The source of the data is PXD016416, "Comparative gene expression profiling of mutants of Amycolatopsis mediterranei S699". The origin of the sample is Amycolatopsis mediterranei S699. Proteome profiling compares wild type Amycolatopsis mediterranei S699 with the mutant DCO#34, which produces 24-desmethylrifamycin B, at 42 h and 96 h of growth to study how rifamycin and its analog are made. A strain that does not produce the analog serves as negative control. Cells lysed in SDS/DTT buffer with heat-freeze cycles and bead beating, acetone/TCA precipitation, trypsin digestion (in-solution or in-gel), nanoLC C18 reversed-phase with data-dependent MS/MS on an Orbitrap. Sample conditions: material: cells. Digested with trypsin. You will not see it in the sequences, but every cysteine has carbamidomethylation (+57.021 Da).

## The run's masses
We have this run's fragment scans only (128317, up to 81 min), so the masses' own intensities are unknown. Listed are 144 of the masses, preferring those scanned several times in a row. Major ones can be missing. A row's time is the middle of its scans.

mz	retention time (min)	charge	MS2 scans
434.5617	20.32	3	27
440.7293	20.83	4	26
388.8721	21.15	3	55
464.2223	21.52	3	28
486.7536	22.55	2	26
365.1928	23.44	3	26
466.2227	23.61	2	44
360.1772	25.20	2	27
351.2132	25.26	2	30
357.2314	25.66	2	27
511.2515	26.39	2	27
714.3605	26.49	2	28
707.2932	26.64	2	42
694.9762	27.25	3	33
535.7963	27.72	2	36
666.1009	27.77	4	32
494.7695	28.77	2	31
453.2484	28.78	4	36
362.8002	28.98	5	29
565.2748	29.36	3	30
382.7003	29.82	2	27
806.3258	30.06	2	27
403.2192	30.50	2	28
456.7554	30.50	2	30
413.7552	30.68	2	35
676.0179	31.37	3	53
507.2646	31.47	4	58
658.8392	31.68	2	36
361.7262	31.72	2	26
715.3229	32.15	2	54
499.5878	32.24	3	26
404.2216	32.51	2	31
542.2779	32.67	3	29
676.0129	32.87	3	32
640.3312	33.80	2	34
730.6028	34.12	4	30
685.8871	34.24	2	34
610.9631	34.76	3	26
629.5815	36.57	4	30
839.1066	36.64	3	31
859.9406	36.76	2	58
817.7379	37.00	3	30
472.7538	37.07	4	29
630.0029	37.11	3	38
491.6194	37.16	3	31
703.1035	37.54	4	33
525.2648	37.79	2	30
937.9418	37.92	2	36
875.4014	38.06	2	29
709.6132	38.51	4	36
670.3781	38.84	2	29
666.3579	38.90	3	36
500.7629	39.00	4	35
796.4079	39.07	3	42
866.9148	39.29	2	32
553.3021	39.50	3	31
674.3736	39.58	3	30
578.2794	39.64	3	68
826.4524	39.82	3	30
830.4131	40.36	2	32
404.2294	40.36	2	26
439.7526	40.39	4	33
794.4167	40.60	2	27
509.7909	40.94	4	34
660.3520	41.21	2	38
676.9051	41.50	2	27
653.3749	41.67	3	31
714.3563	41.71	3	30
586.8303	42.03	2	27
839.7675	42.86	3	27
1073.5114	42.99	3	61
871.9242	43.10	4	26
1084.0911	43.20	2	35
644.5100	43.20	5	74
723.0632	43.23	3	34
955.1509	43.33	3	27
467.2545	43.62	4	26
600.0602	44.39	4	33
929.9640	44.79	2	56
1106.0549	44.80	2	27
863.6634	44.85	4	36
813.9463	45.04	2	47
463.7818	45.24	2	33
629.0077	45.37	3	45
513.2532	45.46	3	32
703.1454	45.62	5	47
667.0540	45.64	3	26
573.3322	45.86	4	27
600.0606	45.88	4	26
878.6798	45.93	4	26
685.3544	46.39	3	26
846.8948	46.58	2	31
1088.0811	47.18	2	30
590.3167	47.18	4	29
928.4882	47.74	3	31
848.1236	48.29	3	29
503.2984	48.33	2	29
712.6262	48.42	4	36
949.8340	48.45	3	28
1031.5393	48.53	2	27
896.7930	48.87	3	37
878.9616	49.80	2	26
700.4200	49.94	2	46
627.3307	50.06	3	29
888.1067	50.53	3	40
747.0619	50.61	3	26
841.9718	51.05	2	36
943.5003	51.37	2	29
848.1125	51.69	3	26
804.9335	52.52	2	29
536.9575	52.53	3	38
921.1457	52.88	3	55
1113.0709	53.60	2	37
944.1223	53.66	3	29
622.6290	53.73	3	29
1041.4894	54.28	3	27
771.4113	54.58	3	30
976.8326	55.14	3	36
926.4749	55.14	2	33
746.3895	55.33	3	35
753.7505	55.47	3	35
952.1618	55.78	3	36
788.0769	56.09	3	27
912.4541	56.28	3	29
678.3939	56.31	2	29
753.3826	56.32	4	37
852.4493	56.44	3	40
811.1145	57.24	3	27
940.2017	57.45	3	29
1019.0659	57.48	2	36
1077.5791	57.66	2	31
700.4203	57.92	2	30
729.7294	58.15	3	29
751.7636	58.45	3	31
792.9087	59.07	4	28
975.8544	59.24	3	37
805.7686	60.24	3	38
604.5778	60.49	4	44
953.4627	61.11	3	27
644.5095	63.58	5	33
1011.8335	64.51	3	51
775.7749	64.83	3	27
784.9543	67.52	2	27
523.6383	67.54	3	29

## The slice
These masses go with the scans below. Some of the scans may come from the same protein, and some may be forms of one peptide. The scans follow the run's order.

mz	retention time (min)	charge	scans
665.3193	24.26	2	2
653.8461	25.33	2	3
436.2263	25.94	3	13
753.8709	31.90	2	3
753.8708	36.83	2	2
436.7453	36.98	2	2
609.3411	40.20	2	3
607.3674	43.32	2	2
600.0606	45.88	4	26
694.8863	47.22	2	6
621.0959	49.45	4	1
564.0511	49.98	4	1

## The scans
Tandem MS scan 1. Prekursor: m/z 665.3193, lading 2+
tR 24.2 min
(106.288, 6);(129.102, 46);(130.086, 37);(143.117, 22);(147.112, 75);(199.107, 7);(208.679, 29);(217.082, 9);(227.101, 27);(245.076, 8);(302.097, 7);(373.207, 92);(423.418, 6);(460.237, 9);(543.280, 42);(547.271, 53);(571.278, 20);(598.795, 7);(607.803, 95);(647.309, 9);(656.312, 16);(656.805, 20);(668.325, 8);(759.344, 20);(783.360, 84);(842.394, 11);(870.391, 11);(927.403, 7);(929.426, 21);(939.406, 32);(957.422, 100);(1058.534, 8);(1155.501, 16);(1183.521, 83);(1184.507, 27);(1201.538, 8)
Peak assignments:
y1 +K: 147.112
y3 +PE: 373.207
y4 +S: 460.237
y5 +S: 547.271
y7 +PD: 759.344
y10++ +GIR: 543.280
y11++ +E: 607.803
b2 +DE: 245.076
b3 +G: 302.097
b5 +IR: 571.278
b6 +P: 668.325
b7 +D: 783.360
b8 +S: 870.391
b9 +S: 957.422
b11 +PE: 1183.521
y1-H2O: 129.102
y1-NH3: 130.086
y11-H2O++: 598.795
b9-H2O: 939.406
a2: 217.082
a8: 842.394
a9: 929.426
parent-H2O++: 656.312
parent-NH3++: 656.805
int. PE-CO: 199.107
int. PE: 227.101
Best hit: DEGIRPDSSPEK (near certain, 99%)
From: Probable acetyl-CoA acetyltransferase (RAM_09435, A0A9R0NTK8)

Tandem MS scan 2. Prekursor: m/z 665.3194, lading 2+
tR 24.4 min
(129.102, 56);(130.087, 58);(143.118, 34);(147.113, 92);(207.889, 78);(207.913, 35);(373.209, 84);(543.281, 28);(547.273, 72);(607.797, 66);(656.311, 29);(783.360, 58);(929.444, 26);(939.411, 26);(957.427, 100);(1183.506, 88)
The same precursor as scan 1 and at about the same time. Recurring here: scan 1's b7, b9, b11, y1, y3, y5, y10++ and y11++.
Peak assignments:
y1 +K: 147.113
y3 +PE: 373.209
y5 +SS: 547.273
y10++: 543.281
y11++ +E: 607.797
b7: 783.360
b9 +SS: 957.427
b11 +PE: 1183.506
y1-H2O: 129.102
y1-NH3: 130.087
b9-H2O: 939.411
parent-H2O++: 656.311
Best hit: DEGIRPDSSPEK (very likely, 90%)
From: Probable acetyl-CoA acetyltransferase (RAM_09435, A0A9R0NTK8)

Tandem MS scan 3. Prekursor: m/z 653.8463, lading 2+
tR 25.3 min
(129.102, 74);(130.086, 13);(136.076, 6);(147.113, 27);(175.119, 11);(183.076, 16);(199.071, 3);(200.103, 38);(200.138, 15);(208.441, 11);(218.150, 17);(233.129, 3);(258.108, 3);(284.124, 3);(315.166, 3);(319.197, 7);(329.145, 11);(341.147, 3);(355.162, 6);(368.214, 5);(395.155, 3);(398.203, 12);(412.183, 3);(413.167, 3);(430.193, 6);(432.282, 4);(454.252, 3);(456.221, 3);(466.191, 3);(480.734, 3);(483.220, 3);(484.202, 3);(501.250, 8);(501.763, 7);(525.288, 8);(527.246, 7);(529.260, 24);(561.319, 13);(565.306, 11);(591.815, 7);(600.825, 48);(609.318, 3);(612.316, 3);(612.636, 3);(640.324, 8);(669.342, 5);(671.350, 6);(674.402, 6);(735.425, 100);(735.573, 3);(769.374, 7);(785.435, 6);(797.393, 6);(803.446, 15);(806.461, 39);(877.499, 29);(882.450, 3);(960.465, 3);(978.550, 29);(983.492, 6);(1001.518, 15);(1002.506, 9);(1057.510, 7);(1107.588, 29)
Peak assignments:
y1 +R: 175.119
y4 +AAH: 454.252
y5 +A: 525.288
y7 +PI: 735.425
y7++: 368.214
y8 +A: 806.461
y9 +A: 877.499
y10 +T: 978.550
y11 +E: 1107.588
b2 +AQ: 200.103
b3 +E: 329.145
b4 +T: 430.193
y12-H2O++: 609.318
b2-NH3: 183.076
b4-H2O: 412.183
b4-NH3: 413.167
b5-H2O: 483.220
b5-NH3: 484.202
int. QE: 258.108
Best hit: AQETAAPIAAAHR (near certain, 99%)
From: Fructose-2,6-bisphosphatase (RAM_02540, A0A9R0U5Z2)

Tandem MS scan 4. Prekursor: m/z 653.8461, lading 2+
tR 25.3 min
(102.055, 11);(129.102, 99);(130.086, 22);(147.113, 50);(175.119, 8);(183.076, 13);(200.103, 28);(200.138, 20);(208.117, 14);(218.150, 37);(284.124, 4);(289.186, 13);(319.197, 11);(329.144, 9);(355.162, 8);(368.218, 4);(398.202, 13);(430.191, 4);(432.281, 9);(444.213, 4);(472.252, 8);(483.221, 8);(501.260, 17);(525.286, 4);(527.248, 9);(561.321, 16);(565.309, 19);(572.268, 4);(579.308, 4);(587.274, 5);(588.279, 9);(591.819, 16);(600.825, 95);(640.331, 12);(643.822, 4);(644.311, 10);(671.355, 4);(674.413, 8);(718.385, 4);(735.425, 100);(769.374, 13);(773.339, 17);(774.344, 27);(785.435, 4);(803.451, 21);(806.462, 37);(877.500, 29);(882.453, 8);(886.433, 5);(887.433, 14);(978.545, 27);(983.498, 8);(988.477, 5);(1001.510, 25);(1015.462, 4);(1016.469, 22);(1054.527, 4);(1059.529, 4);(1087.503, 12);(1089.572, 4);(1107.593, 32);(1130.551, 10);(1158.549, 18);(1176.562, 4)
Same precursor as scan 3 and at about the same time. Recurring here: that scan's y1, y5, y7, y7++, y8, y9, y10 and y11.
Peak assignments:
y1 +R: 175.119
y5: 525.286
y7 +PI: 735.425
y7++: 368.218
y8 +A: 806.462
y9 +A: 877.500
y10 +T: 978.545
y11 +E: 1107.593
b2 +AQ: 200.103
b3 +E: 329.144
b4 +T: 430.191
b6 +AA: 572.268
y11-H2O: 1089.572
b2-NH3: 183.076
b5-H2O: 483.221
immonium E: 102.055
Best hit: AQETAAPIAAAHR (near certain, 99%)
From: Fructose-2,6-bisphosphatase (RAM_02540, A0A9R0U5Z2)
Another precursor seems to contribute: RVTDDGEIEAAK, 2+, precursor 652.33. Ions: y1 147.113, y2 218.150, y3 289.186, b4 472.252, b5 587.274, b7 773.339, b9 1015.462

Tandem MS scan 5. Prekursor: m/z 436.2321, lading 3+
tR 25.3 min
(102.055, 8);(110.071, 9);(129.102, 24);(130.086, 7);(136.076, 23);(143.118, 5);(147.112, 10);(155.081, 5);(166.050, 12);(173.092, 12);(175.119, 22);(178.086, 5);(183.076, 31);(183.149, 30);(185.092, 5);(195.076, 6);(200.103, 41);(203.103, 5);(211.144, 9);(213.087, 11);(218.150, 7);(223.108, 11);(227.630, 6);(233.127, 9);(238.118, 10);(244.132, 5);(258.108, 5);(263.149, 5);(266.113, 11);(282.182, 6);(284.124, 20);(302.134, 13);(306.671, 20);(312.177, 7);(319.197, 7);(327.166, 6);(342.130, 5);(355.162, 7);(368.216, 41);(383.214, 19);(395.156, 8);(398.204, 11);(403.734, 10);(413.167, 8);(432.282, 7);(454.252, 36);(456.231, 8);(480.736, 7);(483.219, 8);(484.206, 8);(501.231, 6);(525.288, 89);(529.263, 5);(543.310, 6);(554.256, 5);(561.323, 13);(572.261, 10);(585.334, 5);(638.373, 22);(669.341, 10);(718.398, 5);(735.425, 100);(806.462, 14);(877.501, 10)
The same neutral mass as scan 4, in a different charge state and at about the same time. The peaks in common include scan 4's b2, b6, y1, y5, y7, y7++, y8 and y9.
Peak assignments:
y1 +R: 175.119
y2 +H: 312.177
y3 +A: 383.214
y4 +A: 454.252
y4++: 227.630
y5 +A: 525.288
y5++: 263.149
y6 +I: 638.373
y7 +P: 735.425
y7++: 368.216
y8 +A: 806.462
y8++: 403.734
y9 +A: 877.501
b2 +AQ: 200.103
b5 +ETA: 501.231
b6 +A: 572.261
y7-NH3: 718.398
b2-NH3: 183.076
b4-NH3: 413.167
b5-H2O: 483.219
b5-NH3: 484.206
b6-H2O: 554.256
int. TA-H2O: 155.081
int. TA: 173.092
int. PI-CO: 183.149
int. PI: 211.144
int. QE: 258.108
int. API: 282.182
int. ETA-H2O: 284.124
int. ETA: 302.134
immonium E: 102.055
immonium H: 110.071
Best hit: AQETAAPIAAAHR (near certain, 99%)
From: Fructose-2,6-bisphosphatase (RAM_02540, A0A9R0U5Z2)

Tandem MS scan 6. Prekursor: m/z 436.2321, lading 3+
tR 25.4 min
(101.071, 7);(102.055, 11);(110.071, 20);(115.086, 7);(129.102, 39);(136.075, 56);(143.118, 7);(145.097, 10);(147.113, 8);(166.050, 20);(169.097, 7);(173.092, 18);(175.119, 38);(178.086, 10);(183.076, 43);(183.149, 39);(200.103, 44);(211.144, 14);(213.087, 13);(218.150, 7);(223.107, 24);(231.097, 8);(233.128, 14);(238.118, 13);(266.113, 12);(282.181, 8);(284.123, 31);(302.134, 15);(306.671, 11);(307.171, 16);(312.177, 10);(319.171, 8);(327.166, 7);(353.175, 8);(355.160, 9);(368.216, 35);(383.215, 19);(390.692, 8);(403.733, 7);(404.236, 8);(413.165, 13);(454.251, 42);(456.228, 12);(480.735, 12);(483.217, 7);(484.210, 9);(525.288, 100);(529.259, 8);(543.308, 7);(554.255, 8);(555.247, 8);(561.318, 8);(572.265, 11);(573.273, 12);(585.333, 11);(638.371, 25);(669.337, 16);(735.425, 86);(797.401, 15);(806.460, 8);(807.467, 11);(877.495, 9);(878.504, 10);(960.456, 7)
The same precursor as scan 5 and at about the same time. The peaks in common include that scan's y4, y5, y6, y7, y7++, y8, y8++ and y9.
Peak assignments:
y1 +R: 175.119
y2 +H: 312.177
y3 +A: 383.215
y4 +A: 454.251
y5 +A: 525.288
y6 +I: 638.371
y7 +P: 735.425
y7++: 368.216
y8 +A: 806.460
y8++: 403.733
y9 +A: 877.495
b2 +AQ: 200.103
b6: 572.265
b2-NH3: 183.076
b4-NH3: 413.165
b5-H2O: 483.217
b6-H2O: 554.255
int. TA-CO: 145.097
int. AP: 169.097
int. TA: 173.092
int. PI-CO: 183.149
int. PI: 211.144
int. ET-H2O: 213.087
int. ET: 231.097
int. API: 282.181
int. ETA-H2O: 284.123
int. ETA: 302.134
immonium Q: 101.071
immonium E: 102.055
immonium H: 110.071
Best hit: AQETAAPIAAAHR (near certain, 99%)
From: Fructose-2,6-bisphosphatase (RAM_02540, A0A9R0U5Z2)

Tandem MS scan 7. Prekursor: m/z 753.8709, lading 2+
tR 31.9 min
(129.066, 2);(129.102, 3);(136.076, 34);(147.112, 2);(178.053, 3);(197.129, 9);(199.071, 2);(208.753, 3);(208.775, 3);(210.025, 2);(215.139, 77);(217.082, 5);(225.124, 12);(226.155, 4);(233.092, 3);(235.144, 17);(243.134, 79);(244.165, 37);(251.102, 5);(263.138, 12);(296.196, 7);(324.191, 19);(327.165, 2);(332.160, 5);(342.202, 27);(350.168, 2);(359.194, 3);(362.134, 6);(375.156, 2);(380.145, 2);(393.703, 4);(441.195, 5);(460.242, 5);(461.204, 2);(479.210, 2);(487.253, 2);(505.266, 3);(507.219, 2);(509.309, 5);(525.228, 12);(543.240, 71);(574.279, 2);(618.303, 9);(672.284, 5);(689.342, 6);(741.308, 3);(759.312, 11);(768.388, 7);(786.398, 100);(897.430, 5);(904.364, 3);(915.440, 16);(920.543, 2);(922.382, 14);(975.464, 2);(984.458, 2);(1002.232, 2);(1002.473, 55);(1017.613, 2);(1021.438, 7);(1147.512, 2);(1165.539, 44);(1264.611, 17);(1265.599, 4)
Peak assignments:
y1 +K: 147.112
y2 +P: 244.165
y3 +D: 359.194
y4 +T: 460.242
y6 +GT: 618.303
y7 +A: 689.342
y8 +P: 786.398
y8++: 393.703
y9 +E: 915.440
y10 +S: 1002.473
y11 +Y: 1165.539
y12 +V: 1264.611
b2 +EI: 243.134
b3 +V: 342.202
b4 +Y: 505.266
y1-H2O: 129.102
y2-H2O: 226.155
y8-H2O: 768.388
y9-H2O: 897.430
y10-H2O: 984.458
y11-H2O: 1147.512
b2-H2O: 225.124
b3-H2O: 324.191
b4-H2O: 487.253
b5-H2O: 574.279
a2: 215.139
int. AG: 129.066
int. SE-H2O: 199.071
int. SE: 217.082
int. YS-H2O: 233.092
int. VY-CO: 235.144
int. YS: 251.102
int. VY: 263.138
int. PAGT: 327.165
int. VYS-H2O: 332.160
int. VYS: 350.168
int. YSE-H2O: 362.134
int. YSE: 380.145
int. VYSE: 479.210
int. PAGTTD: 543.240
immonium Y: 136.076
Best hit: EIVYSEPAGTTDPK (near certain, 99%)
From: Fructose-2,6-bisphosphatase (RAM_02540, A0A9R0U5Z2)

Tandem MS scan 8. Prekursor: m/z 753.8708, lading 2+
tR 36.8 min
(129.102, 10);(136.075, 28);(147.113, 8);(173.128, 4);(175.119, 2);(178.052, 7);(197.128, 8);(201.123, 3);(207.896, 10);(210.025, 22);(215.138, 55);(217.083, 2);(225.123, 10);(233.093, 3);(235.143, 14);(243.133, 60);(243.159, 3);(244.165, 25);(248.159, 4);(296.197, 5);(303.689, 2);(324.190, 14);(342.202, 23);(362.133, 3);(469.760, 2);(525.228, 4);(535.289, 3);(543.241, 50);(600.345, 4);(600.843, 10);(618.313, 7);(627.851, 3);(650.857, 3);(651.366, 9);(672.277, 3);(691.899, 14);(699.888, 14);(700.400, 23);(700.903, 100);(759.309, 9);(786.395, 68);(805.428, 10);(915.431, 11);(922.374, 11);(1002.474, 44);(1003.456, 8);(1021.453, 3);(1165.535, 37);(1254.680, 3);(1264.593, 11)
Same precursor as scan 7, but 5 min later. Shared peaks include that scan's y1, y2, y6, y8, y9, y10, y11 and y12.
Peak assignments:
y1 +K: 147.113
y2 +P: 244.165
y6: 618.313
y8 +PA: 786.395
y9 +E: 915.431
y10 +S: 1002.474
y11 +Y: 1165.535
y12 +V: 1264.593
b2 +EI: 243.133
b3 +V: 342.202
y1-H2O: 129.102
b2-H2O: 225.123
b3-H2O: 324.190
a2: 215.138
int. SE: 217.083
int. PAGTTD: 543.241
immonium Y: 136.075
Best hit: EIVYSEPAGTTDPK (near certain, 99%)
From: Fructose-2,6-bisphosphatase (RAM_02540, A0A9R0U5Z2)

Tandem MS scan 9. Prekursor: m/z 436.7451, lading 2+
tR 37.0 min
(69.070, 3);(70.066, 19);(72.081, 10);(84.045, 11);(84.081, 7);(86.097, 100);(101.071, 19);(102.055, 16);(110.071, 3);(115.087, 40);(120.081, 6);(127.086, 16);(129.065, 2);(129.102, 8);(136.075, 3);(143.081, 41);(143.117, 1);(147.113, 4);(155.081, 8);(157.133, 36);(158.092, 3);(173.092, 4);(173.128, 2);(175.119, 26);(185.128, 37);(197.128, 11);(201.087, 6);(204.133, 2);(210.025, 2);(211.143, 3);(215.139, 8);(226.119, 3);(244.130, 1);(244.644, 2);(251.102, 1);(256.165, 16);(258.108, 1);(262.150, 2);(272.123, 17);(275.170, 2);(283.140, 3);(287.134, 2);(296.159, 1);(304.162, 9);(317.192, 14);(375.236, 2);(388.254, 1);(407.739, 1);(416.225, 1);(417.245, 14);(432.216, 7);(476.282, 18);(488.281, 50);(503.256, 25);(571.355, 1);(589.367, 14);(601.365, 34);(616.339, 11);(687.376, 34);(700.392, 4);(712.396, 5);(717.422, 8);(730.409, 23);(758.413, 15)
Peak assignments:
y1 +R: 175.119
y2 +E: 304.162
y3 +L: 417.245
y4 +A: 488.281
y4++: 244.644
y5 +I: 601.365
y6 +E: 730.409
b2 +AA: 143.081
b3 +E: 272.123
y1-NH3: 158.092
y2-NH3: 287.134
y6-H2O: 712.396
a2: 115.087
a3: 244.130
int. IA-CO: 157.133
int. AE-CO: 173.092
int. IA: 185.128
int. AE: 201.087
immonium E-H2O: 84.045
immonium L/I: 86.097
immonium E: 102.055
Best hit: AAEIALER (near certain, 99%)
From: Probable acetyl-CoA acetyltransferase (RAM_09435, A0A9R0NTK8)

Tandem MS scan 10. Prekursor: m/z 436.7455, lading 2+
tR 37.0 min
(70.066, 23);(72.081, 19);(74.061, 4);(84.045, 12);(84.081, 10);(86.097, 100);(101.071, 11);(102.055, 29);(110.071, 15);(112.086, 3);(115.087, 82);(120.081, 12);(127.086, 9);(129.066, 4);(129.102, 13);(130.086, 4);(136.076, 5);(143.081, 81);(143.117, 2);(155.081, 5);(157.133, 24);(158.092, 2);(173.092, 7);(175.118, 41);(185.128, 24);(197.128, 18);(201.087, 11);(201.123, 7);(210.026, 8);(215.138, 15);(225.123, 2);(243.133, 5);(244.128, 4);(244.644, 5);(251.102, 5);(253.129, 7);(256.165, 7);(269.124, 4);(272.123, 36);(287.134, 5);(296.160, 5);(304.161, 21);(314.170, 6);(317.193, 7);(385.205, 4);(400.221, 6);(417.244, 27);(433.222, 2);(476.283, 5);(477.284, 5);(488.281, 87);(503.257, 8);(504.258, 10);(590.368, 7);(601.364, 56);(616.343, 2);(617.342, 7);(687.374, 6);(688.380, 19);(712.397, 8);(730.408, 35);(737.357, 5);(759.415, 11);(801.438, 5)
Same precursor as scan 9 and at about the same time. Shared peaks include that scan's b3, y1, y2, y3, y4, y4++, y5 and y6.
Peak assignments:
y1 +R: 175.118
y2 +E: 304.161
y3 +L: 417.244
y4 +A: 488.281
y4++: 244.644
y5 +I: 601.364
y6 +E: 730.408
y7 +A: 801.438
b2 +AA: 143.081
b3 +E: 272.123
b4 +I: 385.205
y1-NH3: 158.092
y2-NH3: 287.134
y3-NH3: 400.221
y6-H2O: 712.397
a2: 115.087
a3: 244.128
int. IA-CO: 157.133
int. AE-CO: 173.092
int. IA: 185.128
int. AE: 201.087
int. EI-CO: 215.138
int. EI-H2O: 225.123
int. EI: 243.133
int. AEI-H2O: 296.160
int. AEI: 314.170
immonium E-H2O: 84.045
immonium L/I: 86.097
immonium E: 102.055
immonium R-NH3: 112.086
Best hit: AAEIALER (near certain, 99%)
From: Probable acetyl-CoA acetyltransferase (RAM_09435, A0A9R0NTK8)

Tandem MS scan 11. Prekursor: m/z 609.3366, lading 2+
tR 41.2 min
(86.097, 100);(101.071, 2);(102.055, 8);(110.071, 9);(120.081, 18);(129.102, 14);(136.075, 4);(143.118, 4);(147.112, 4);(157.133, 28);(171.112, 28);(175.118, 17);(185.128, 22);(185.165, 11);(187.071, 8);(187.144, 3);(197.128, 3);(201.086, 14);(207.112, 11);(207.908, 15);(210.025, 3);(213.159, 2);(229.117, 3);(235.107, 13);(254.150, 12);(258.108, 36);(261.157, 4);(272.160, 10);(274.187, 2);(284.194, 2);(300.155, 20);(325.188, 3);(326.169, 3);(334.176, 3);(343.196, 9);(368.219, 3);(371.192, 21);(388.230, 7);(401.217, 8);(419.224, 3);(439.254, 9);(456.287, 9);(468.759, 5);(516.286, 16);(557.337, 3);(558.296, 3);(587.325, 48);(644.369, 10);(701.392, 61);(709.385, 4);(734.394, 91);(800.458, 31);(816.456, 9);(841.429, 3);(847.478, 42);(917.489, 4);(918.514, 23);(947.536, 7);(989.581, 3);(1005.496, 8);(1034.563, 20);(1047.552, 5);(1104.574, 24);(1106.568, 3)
Peak assignments:
y1 +R: 175.118
y2 +V: 274.187
y3 +N: 388.230
y4 +Q: 516.286
y5 +A: 587.325
y6 +F: 734.394
y7 +L: 847.478
y8 +A: 918.514
y9 +E: 1047.552
y10 +G: 1104.574
b2 +IG: 171.112
b3 +E: 300.155
b4 +A: 371.192
a2: 143.118
a3: 272.160
a4: 343.196
int. AL-CO: 157.133
int. AL: 185.128
int. GE: 187.071
int. EA: 201.086
int. GEA: 258.108
int. LF: 261.157
immonium L/I: 86.097
immonium Q: 101.071
immonium E: 102.055
immonium F: 120.081
Best hit: IGEALFAQNVR (near certain, 99%)
From: Short-chain dehydrogenase (RAM_11005, A0A9R0U7I7)

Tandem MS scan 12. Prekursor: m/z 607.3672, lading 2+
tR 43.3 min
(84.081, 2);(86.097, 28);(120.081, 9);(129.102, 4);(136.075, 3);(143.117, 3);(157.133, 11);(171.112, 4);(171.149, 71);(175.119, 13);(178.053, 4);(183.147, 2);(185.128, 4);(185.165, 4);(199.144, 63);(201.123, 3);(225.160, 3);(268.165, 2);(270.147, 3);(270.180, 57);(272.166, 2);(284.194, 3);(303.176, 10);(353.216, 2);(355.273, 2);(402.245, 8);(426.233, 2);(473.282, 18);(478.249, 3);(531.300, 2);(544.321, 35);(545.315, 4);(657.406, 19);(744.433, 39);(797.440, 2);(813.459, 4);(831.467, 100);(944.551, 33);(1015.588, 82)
Peak assignments:
y1 +R: 175.119
y3 +GA: 303.176
y4 +V: 402.245
y5 +A: 473.282
y6 +A: 544.321
y7 +L: 657.406
y8 +S: 744.433
y9 +S: 831.467
y10 +L: 944.551
y11 +A: 1015.588
b2 +VV: 199.144
b3 +A: 270.180
y9-H2O: 813.459
a2: 171.149
int. VA-CO: 143.117
int. AL-CO: 157.133
int. VA: 171.112
int. AL: 185.128
int. LS: 201.123
int. VAL: 284.194
immonium L/I: 86.097
Best hit: VVALSSLAAVGAR (near certain, 99%)
From: Short-chain dehydrogenase (RAM_11005, A0A9R0U7I7)

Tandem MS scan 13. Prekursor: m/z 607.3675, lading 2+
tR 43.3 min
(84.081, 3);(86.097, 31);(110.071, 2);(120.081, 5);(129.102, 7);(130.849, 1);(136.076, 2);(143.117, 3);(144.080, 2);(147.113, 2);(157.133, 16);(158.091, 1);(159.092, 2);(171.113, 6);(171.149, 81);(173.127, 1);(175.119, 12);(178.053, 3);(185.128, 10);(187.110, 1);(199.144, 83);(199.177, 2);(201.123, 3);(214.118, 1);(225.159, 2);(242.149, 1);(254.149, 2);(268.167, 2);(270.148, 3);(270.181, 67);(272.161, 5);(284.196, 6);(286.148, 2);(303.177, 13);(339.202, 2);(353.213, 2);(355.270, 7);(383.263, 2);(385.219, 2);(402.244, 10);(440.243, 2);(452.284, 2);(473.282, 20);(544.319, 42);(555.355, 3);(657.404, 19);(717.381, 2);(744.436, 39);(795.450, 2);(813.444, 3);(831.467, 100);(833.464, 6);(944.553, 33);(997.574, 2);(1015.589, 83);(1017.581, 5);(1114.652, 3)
The same precursor as scan 12 and at about the same time. Recurring here: that scan's y4, y5, y6, y7, y8, y9, y10 and y11.
Peak assignments:
y1 +R: 175.119
y3 +GA: 303.177
y4 +V: 402.244
y5 +A: 473.282
y6 +A: 544.319
y7 +L: 657.404
y8 +S: 744.436
y9 +S: 831.467
y10 +L: 944.553
y11 +A: 1015.589
y12 +V: 1114.652
b2 +VV: 199.144
b3 +A: 270.181
b4 +L: 383.263
y1-NH3: 158.091
y3-NH3: 286.148
y4-NH3: 385.219
y11-H2O: 997.574
b5-H2O: 452.284
a2: 171.149
a4: 355.270
int. VA-CO: 143.117
int. AL-CO: 157.133
int. VA: 171.113
int. LS-CO: 173.127
int. AL: 185.128
int. LS: 201.123
int. AAV: 242.149
int. ALS-H2O: 254.149
int. ALS: 272.161
int. VAL: 284.196
immonium L/I: 86.097
Best hit: VVALSSLAAVGAR (near certain, 99%)
From: Short-chain dehydrogenase (RAM_11005, A0A9R0U7I7)

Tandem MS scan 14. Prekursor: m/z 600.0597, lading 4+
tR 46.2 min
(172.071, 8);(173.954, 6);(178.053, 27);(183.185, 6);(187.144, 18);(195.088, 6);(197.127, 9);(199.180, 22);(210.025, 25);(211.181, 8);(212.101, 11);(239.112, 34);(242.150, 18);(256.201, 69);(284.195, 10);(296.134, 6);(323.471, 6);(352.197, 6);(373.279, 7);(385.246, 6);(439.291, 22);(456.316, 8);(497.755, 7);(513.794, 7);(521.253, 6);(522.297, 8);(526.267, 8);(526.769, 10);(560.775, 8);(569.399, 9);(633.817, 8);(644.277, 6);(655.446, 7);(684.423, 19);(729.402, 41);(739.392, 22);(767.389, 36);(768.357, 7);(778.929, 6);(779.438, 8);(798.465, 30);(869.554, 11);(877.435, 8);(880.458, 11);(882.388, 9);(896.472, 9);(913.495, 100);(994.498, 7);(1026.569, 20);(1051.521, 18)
Peak assignments: nothing assigned
Best hit: no peptide assigned

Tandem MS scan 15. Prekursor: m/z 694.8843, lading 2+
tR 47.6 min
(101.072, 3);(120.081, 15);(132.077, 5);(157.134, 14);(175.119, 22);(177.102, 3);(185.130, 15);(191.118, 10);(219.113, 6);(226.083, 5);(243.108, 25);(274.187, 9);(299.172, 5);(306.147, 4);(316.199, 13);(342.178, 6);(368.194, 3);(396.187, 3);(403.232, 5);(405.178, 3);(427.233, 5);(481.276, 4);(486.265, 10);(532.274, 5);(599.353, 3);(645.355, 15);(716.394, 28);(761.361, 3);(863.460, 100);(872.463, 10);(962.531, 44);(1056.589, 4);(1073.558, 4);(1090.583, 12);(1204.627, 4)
Peak assignments:
y1 +R: 175.119
y3 +LD: 403.232
y4 +E: 532.274
y5 +L: 645.355
y6 +A: 716.394
y7 +F: 863.460
y8 +V: 962.531
y9 +Q: 1090.583
y10 +N: 1204.627
b2 +LA: 185.130
b3 +N: 299.172
b4 +Q: 427.233
y9-NH3: 1073.558
a2: 157.134
int. FA-CO: 191.118
int. FA: 219.113
int. NQ: 243.108
int. NQV: 342.178
immonium Q: 101.072
immonium F: 120.081
Best hit: LANQVFALELDR (very likely, 90%)
From: Short-chain dehydrogenase (RAM_11005, A0A9R0U7I7)

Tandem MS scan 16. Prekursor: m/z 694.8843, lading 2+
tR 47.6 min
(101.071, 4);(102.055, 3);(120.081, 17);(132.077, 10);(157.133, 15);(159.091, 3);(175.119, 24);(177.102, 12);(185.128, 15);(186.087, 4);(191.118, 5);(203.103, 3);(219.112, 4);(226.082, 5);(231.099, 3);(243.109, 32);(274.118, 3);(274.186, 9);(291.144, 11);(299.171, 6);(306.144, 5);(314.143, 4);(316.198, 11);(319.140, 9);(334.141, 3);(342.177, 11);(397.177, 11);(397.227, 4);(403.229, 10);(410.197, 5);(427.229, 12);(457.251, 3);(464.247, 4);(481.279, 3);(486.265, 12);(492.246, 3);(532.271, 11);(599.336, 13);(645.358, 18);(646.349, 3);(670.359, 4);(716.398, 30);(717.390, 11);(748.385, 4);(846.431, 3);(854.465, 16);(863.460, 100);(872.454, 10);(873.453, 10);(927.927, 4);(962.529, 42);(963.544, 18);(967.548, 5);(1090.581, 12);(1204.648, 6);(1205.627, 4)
Same precursor as scan 15 and at about the same time. Recurring here: scan 15's y1, y3, y4, y5, y6, y7, y8 and y9.
Peak assignments:
y1 +R: 175.119
y3 +LD: 403.229
y4 +E: 532.271
y5 +L: 645.358
y6 +A: 716.398
y7 +F: 863.460
y8 +V: 962.529
y9 +Q: 1090.581
b2 +LA: 185.128
b3 +N: 299.171
b4 +Q: 427.229
y7-NH3: 846.431
a2: 157.133
int. AN: 186.087
int. FA-CO: 191.118
int. FA: 219.112
int. NQ: 243.109
int. ANQ: 314.143
int. NQV: 342.177
immonium Q: 101.071
immonium E: 102.055
immonium F: 120.081
Best hit: LANQVFALELDR (very likely, 90%)
From: Short-chain dehydrogenase (RAM_11005, A0A9R0U7I7)

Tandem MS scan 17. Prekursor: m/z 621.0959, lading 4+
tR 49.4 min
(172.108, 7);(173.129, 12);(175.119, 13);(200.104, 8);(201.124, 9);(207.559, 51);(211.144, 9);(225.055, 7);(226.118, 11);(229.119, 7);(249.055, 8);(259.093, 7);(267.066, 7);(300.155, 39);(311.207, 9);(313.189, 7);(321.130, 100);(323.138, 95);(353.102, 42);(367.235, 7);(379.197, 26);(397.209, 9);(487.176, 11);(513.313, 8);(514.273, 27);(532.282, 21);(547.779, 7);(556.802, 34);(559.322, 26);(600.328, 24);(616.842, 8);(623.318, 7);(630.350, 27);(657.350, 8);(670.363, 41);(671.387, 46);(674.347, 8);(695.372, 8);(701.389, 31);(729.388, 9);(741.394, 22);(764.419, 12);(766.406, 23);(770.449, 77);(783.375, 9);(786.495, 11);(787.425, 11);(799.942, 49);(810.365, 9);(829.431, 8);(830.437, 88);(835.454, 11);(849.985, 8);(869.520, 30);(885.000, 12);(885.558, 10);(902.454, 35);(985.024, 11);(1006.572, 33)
Peak assignments:
y1 +R: 175.119
y6: 671.387
y7 +V: 770.449
y8 +V: 869.520
y9 +H: 1006.572
y14++: 764.419
y15++ +A: 799.942
y17++ +AV: 885.000
b2 +QA: 200.104
b3 +L: 313.189
b5 +TV: 513.313
b20++: 985.024
b4-NH3: 397.209
b7-H2O: 695.372
b8-H2O: 766.406
b13-H2O++: 623.318
b15-H2O++: 729.388
a2: 172.108
parent-NH3++++: 616.842
int. VAE: 300.155
Best hit: QALTVAEAVAGHDLVHVVASPLQR (near certain, 99%)
From: Fructose-2,6-bisphosphatase (RAM_02540, A0A9R0U5Z2)

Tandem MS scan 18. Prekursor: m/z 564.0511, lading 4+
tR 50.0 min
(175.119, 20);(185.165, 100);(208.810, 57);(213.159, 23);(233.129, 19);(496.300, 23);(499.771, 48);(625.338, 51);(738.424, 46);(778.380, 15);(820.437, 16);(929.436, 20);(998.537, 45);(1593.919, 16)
Peak assignments:
y1 +R: 175.119
y4 +IAH: 496.300
y5 +E: 625.338
y6 +L: 738.424
y8 +PY: 998.537
y8++: 499.771
b2 +LV: 213.159
a2: 185.165
Best hit: LVNPFKPSWGEPYLEIAHR (very likely, 90%)
From: Fructose-2,6-bisphosphatase (RAM_02540, A0A9R0U5Z2)

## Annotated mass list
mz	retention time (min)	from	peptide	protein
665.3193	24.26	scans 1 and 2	DEGIRPDSSPEK	Probable acetyl-CoA acetyltransferase (A0A9R0NTK8)
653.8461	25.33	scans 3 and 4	AQETAAPIAAAHR	Fructose-2,6-bisphosphatase (A0A9R0U5Z2)
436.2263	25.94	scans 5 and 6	AQETAAPIAAAHR	Fructose-2,6-bisphosphatase (A0A9R0U5Z2)
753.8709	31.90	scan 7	EIVYSEPAGTTDPK	Fructose-2,6-bisphosphatase (A0A9R0U5Z2)
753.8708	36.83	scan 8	EIVYSEPAGTTDPK	Fructose-2,6-bisphosphatase (A0A9R0U5Z2)
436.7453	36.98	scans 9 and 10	AAEIALER	Probable acetyl-CoA acetyltransferase (A0A9R0NTK8)
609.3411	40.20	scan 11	IGEALFAQNVR	Short-chain dehydrogenase (A0A9R0U7I7)
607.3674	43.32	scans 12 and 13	VVALSSLAAVGAR	Short-chain dehydrogenase (A0A9R0U7I7)
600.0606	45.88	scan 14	not assigned	-
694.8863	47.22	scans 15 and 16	LANQVFALELDR	Short-chain dehydrogenase (A0A9R0U7I7)
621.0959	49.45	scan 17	QALTVAEAVAGHDLVHVVASPLQR	Fructose-2,6-bisphosphatase (A0A9R0U5Z2)
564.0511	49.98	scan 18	LVNPFKPSWGEPYLEIAHR	Fructose-2,6-bisphosphatase (A0A9R0U5Z2)

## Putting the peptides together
- Scans 1, 2, 9 and 10: 2 peptides of Probable acetyl-CoA acetyltransferase (RAM_09435, A0A9R0NTK8). These scans cover residues 215-226 and 295-302 of its 393 residues.
- Scans 3, 4, 5, 6, 7, 8, 17 and 18: 4 peptides of Fructose-2,6-bisphosphatase (RAM_02540, A0A9R0U5Z2). These scans cover residues 36-72, 109-127 and 191-204 of its 208 residues.
- Scans 11, 12, 13, 15 and 16: 3 peptides of Short-chain dehydrogenase (RAM_11005, A0A9R0U7I7). These scans cover residues 147-159, 183-194 and 240-250 of its 316 residues.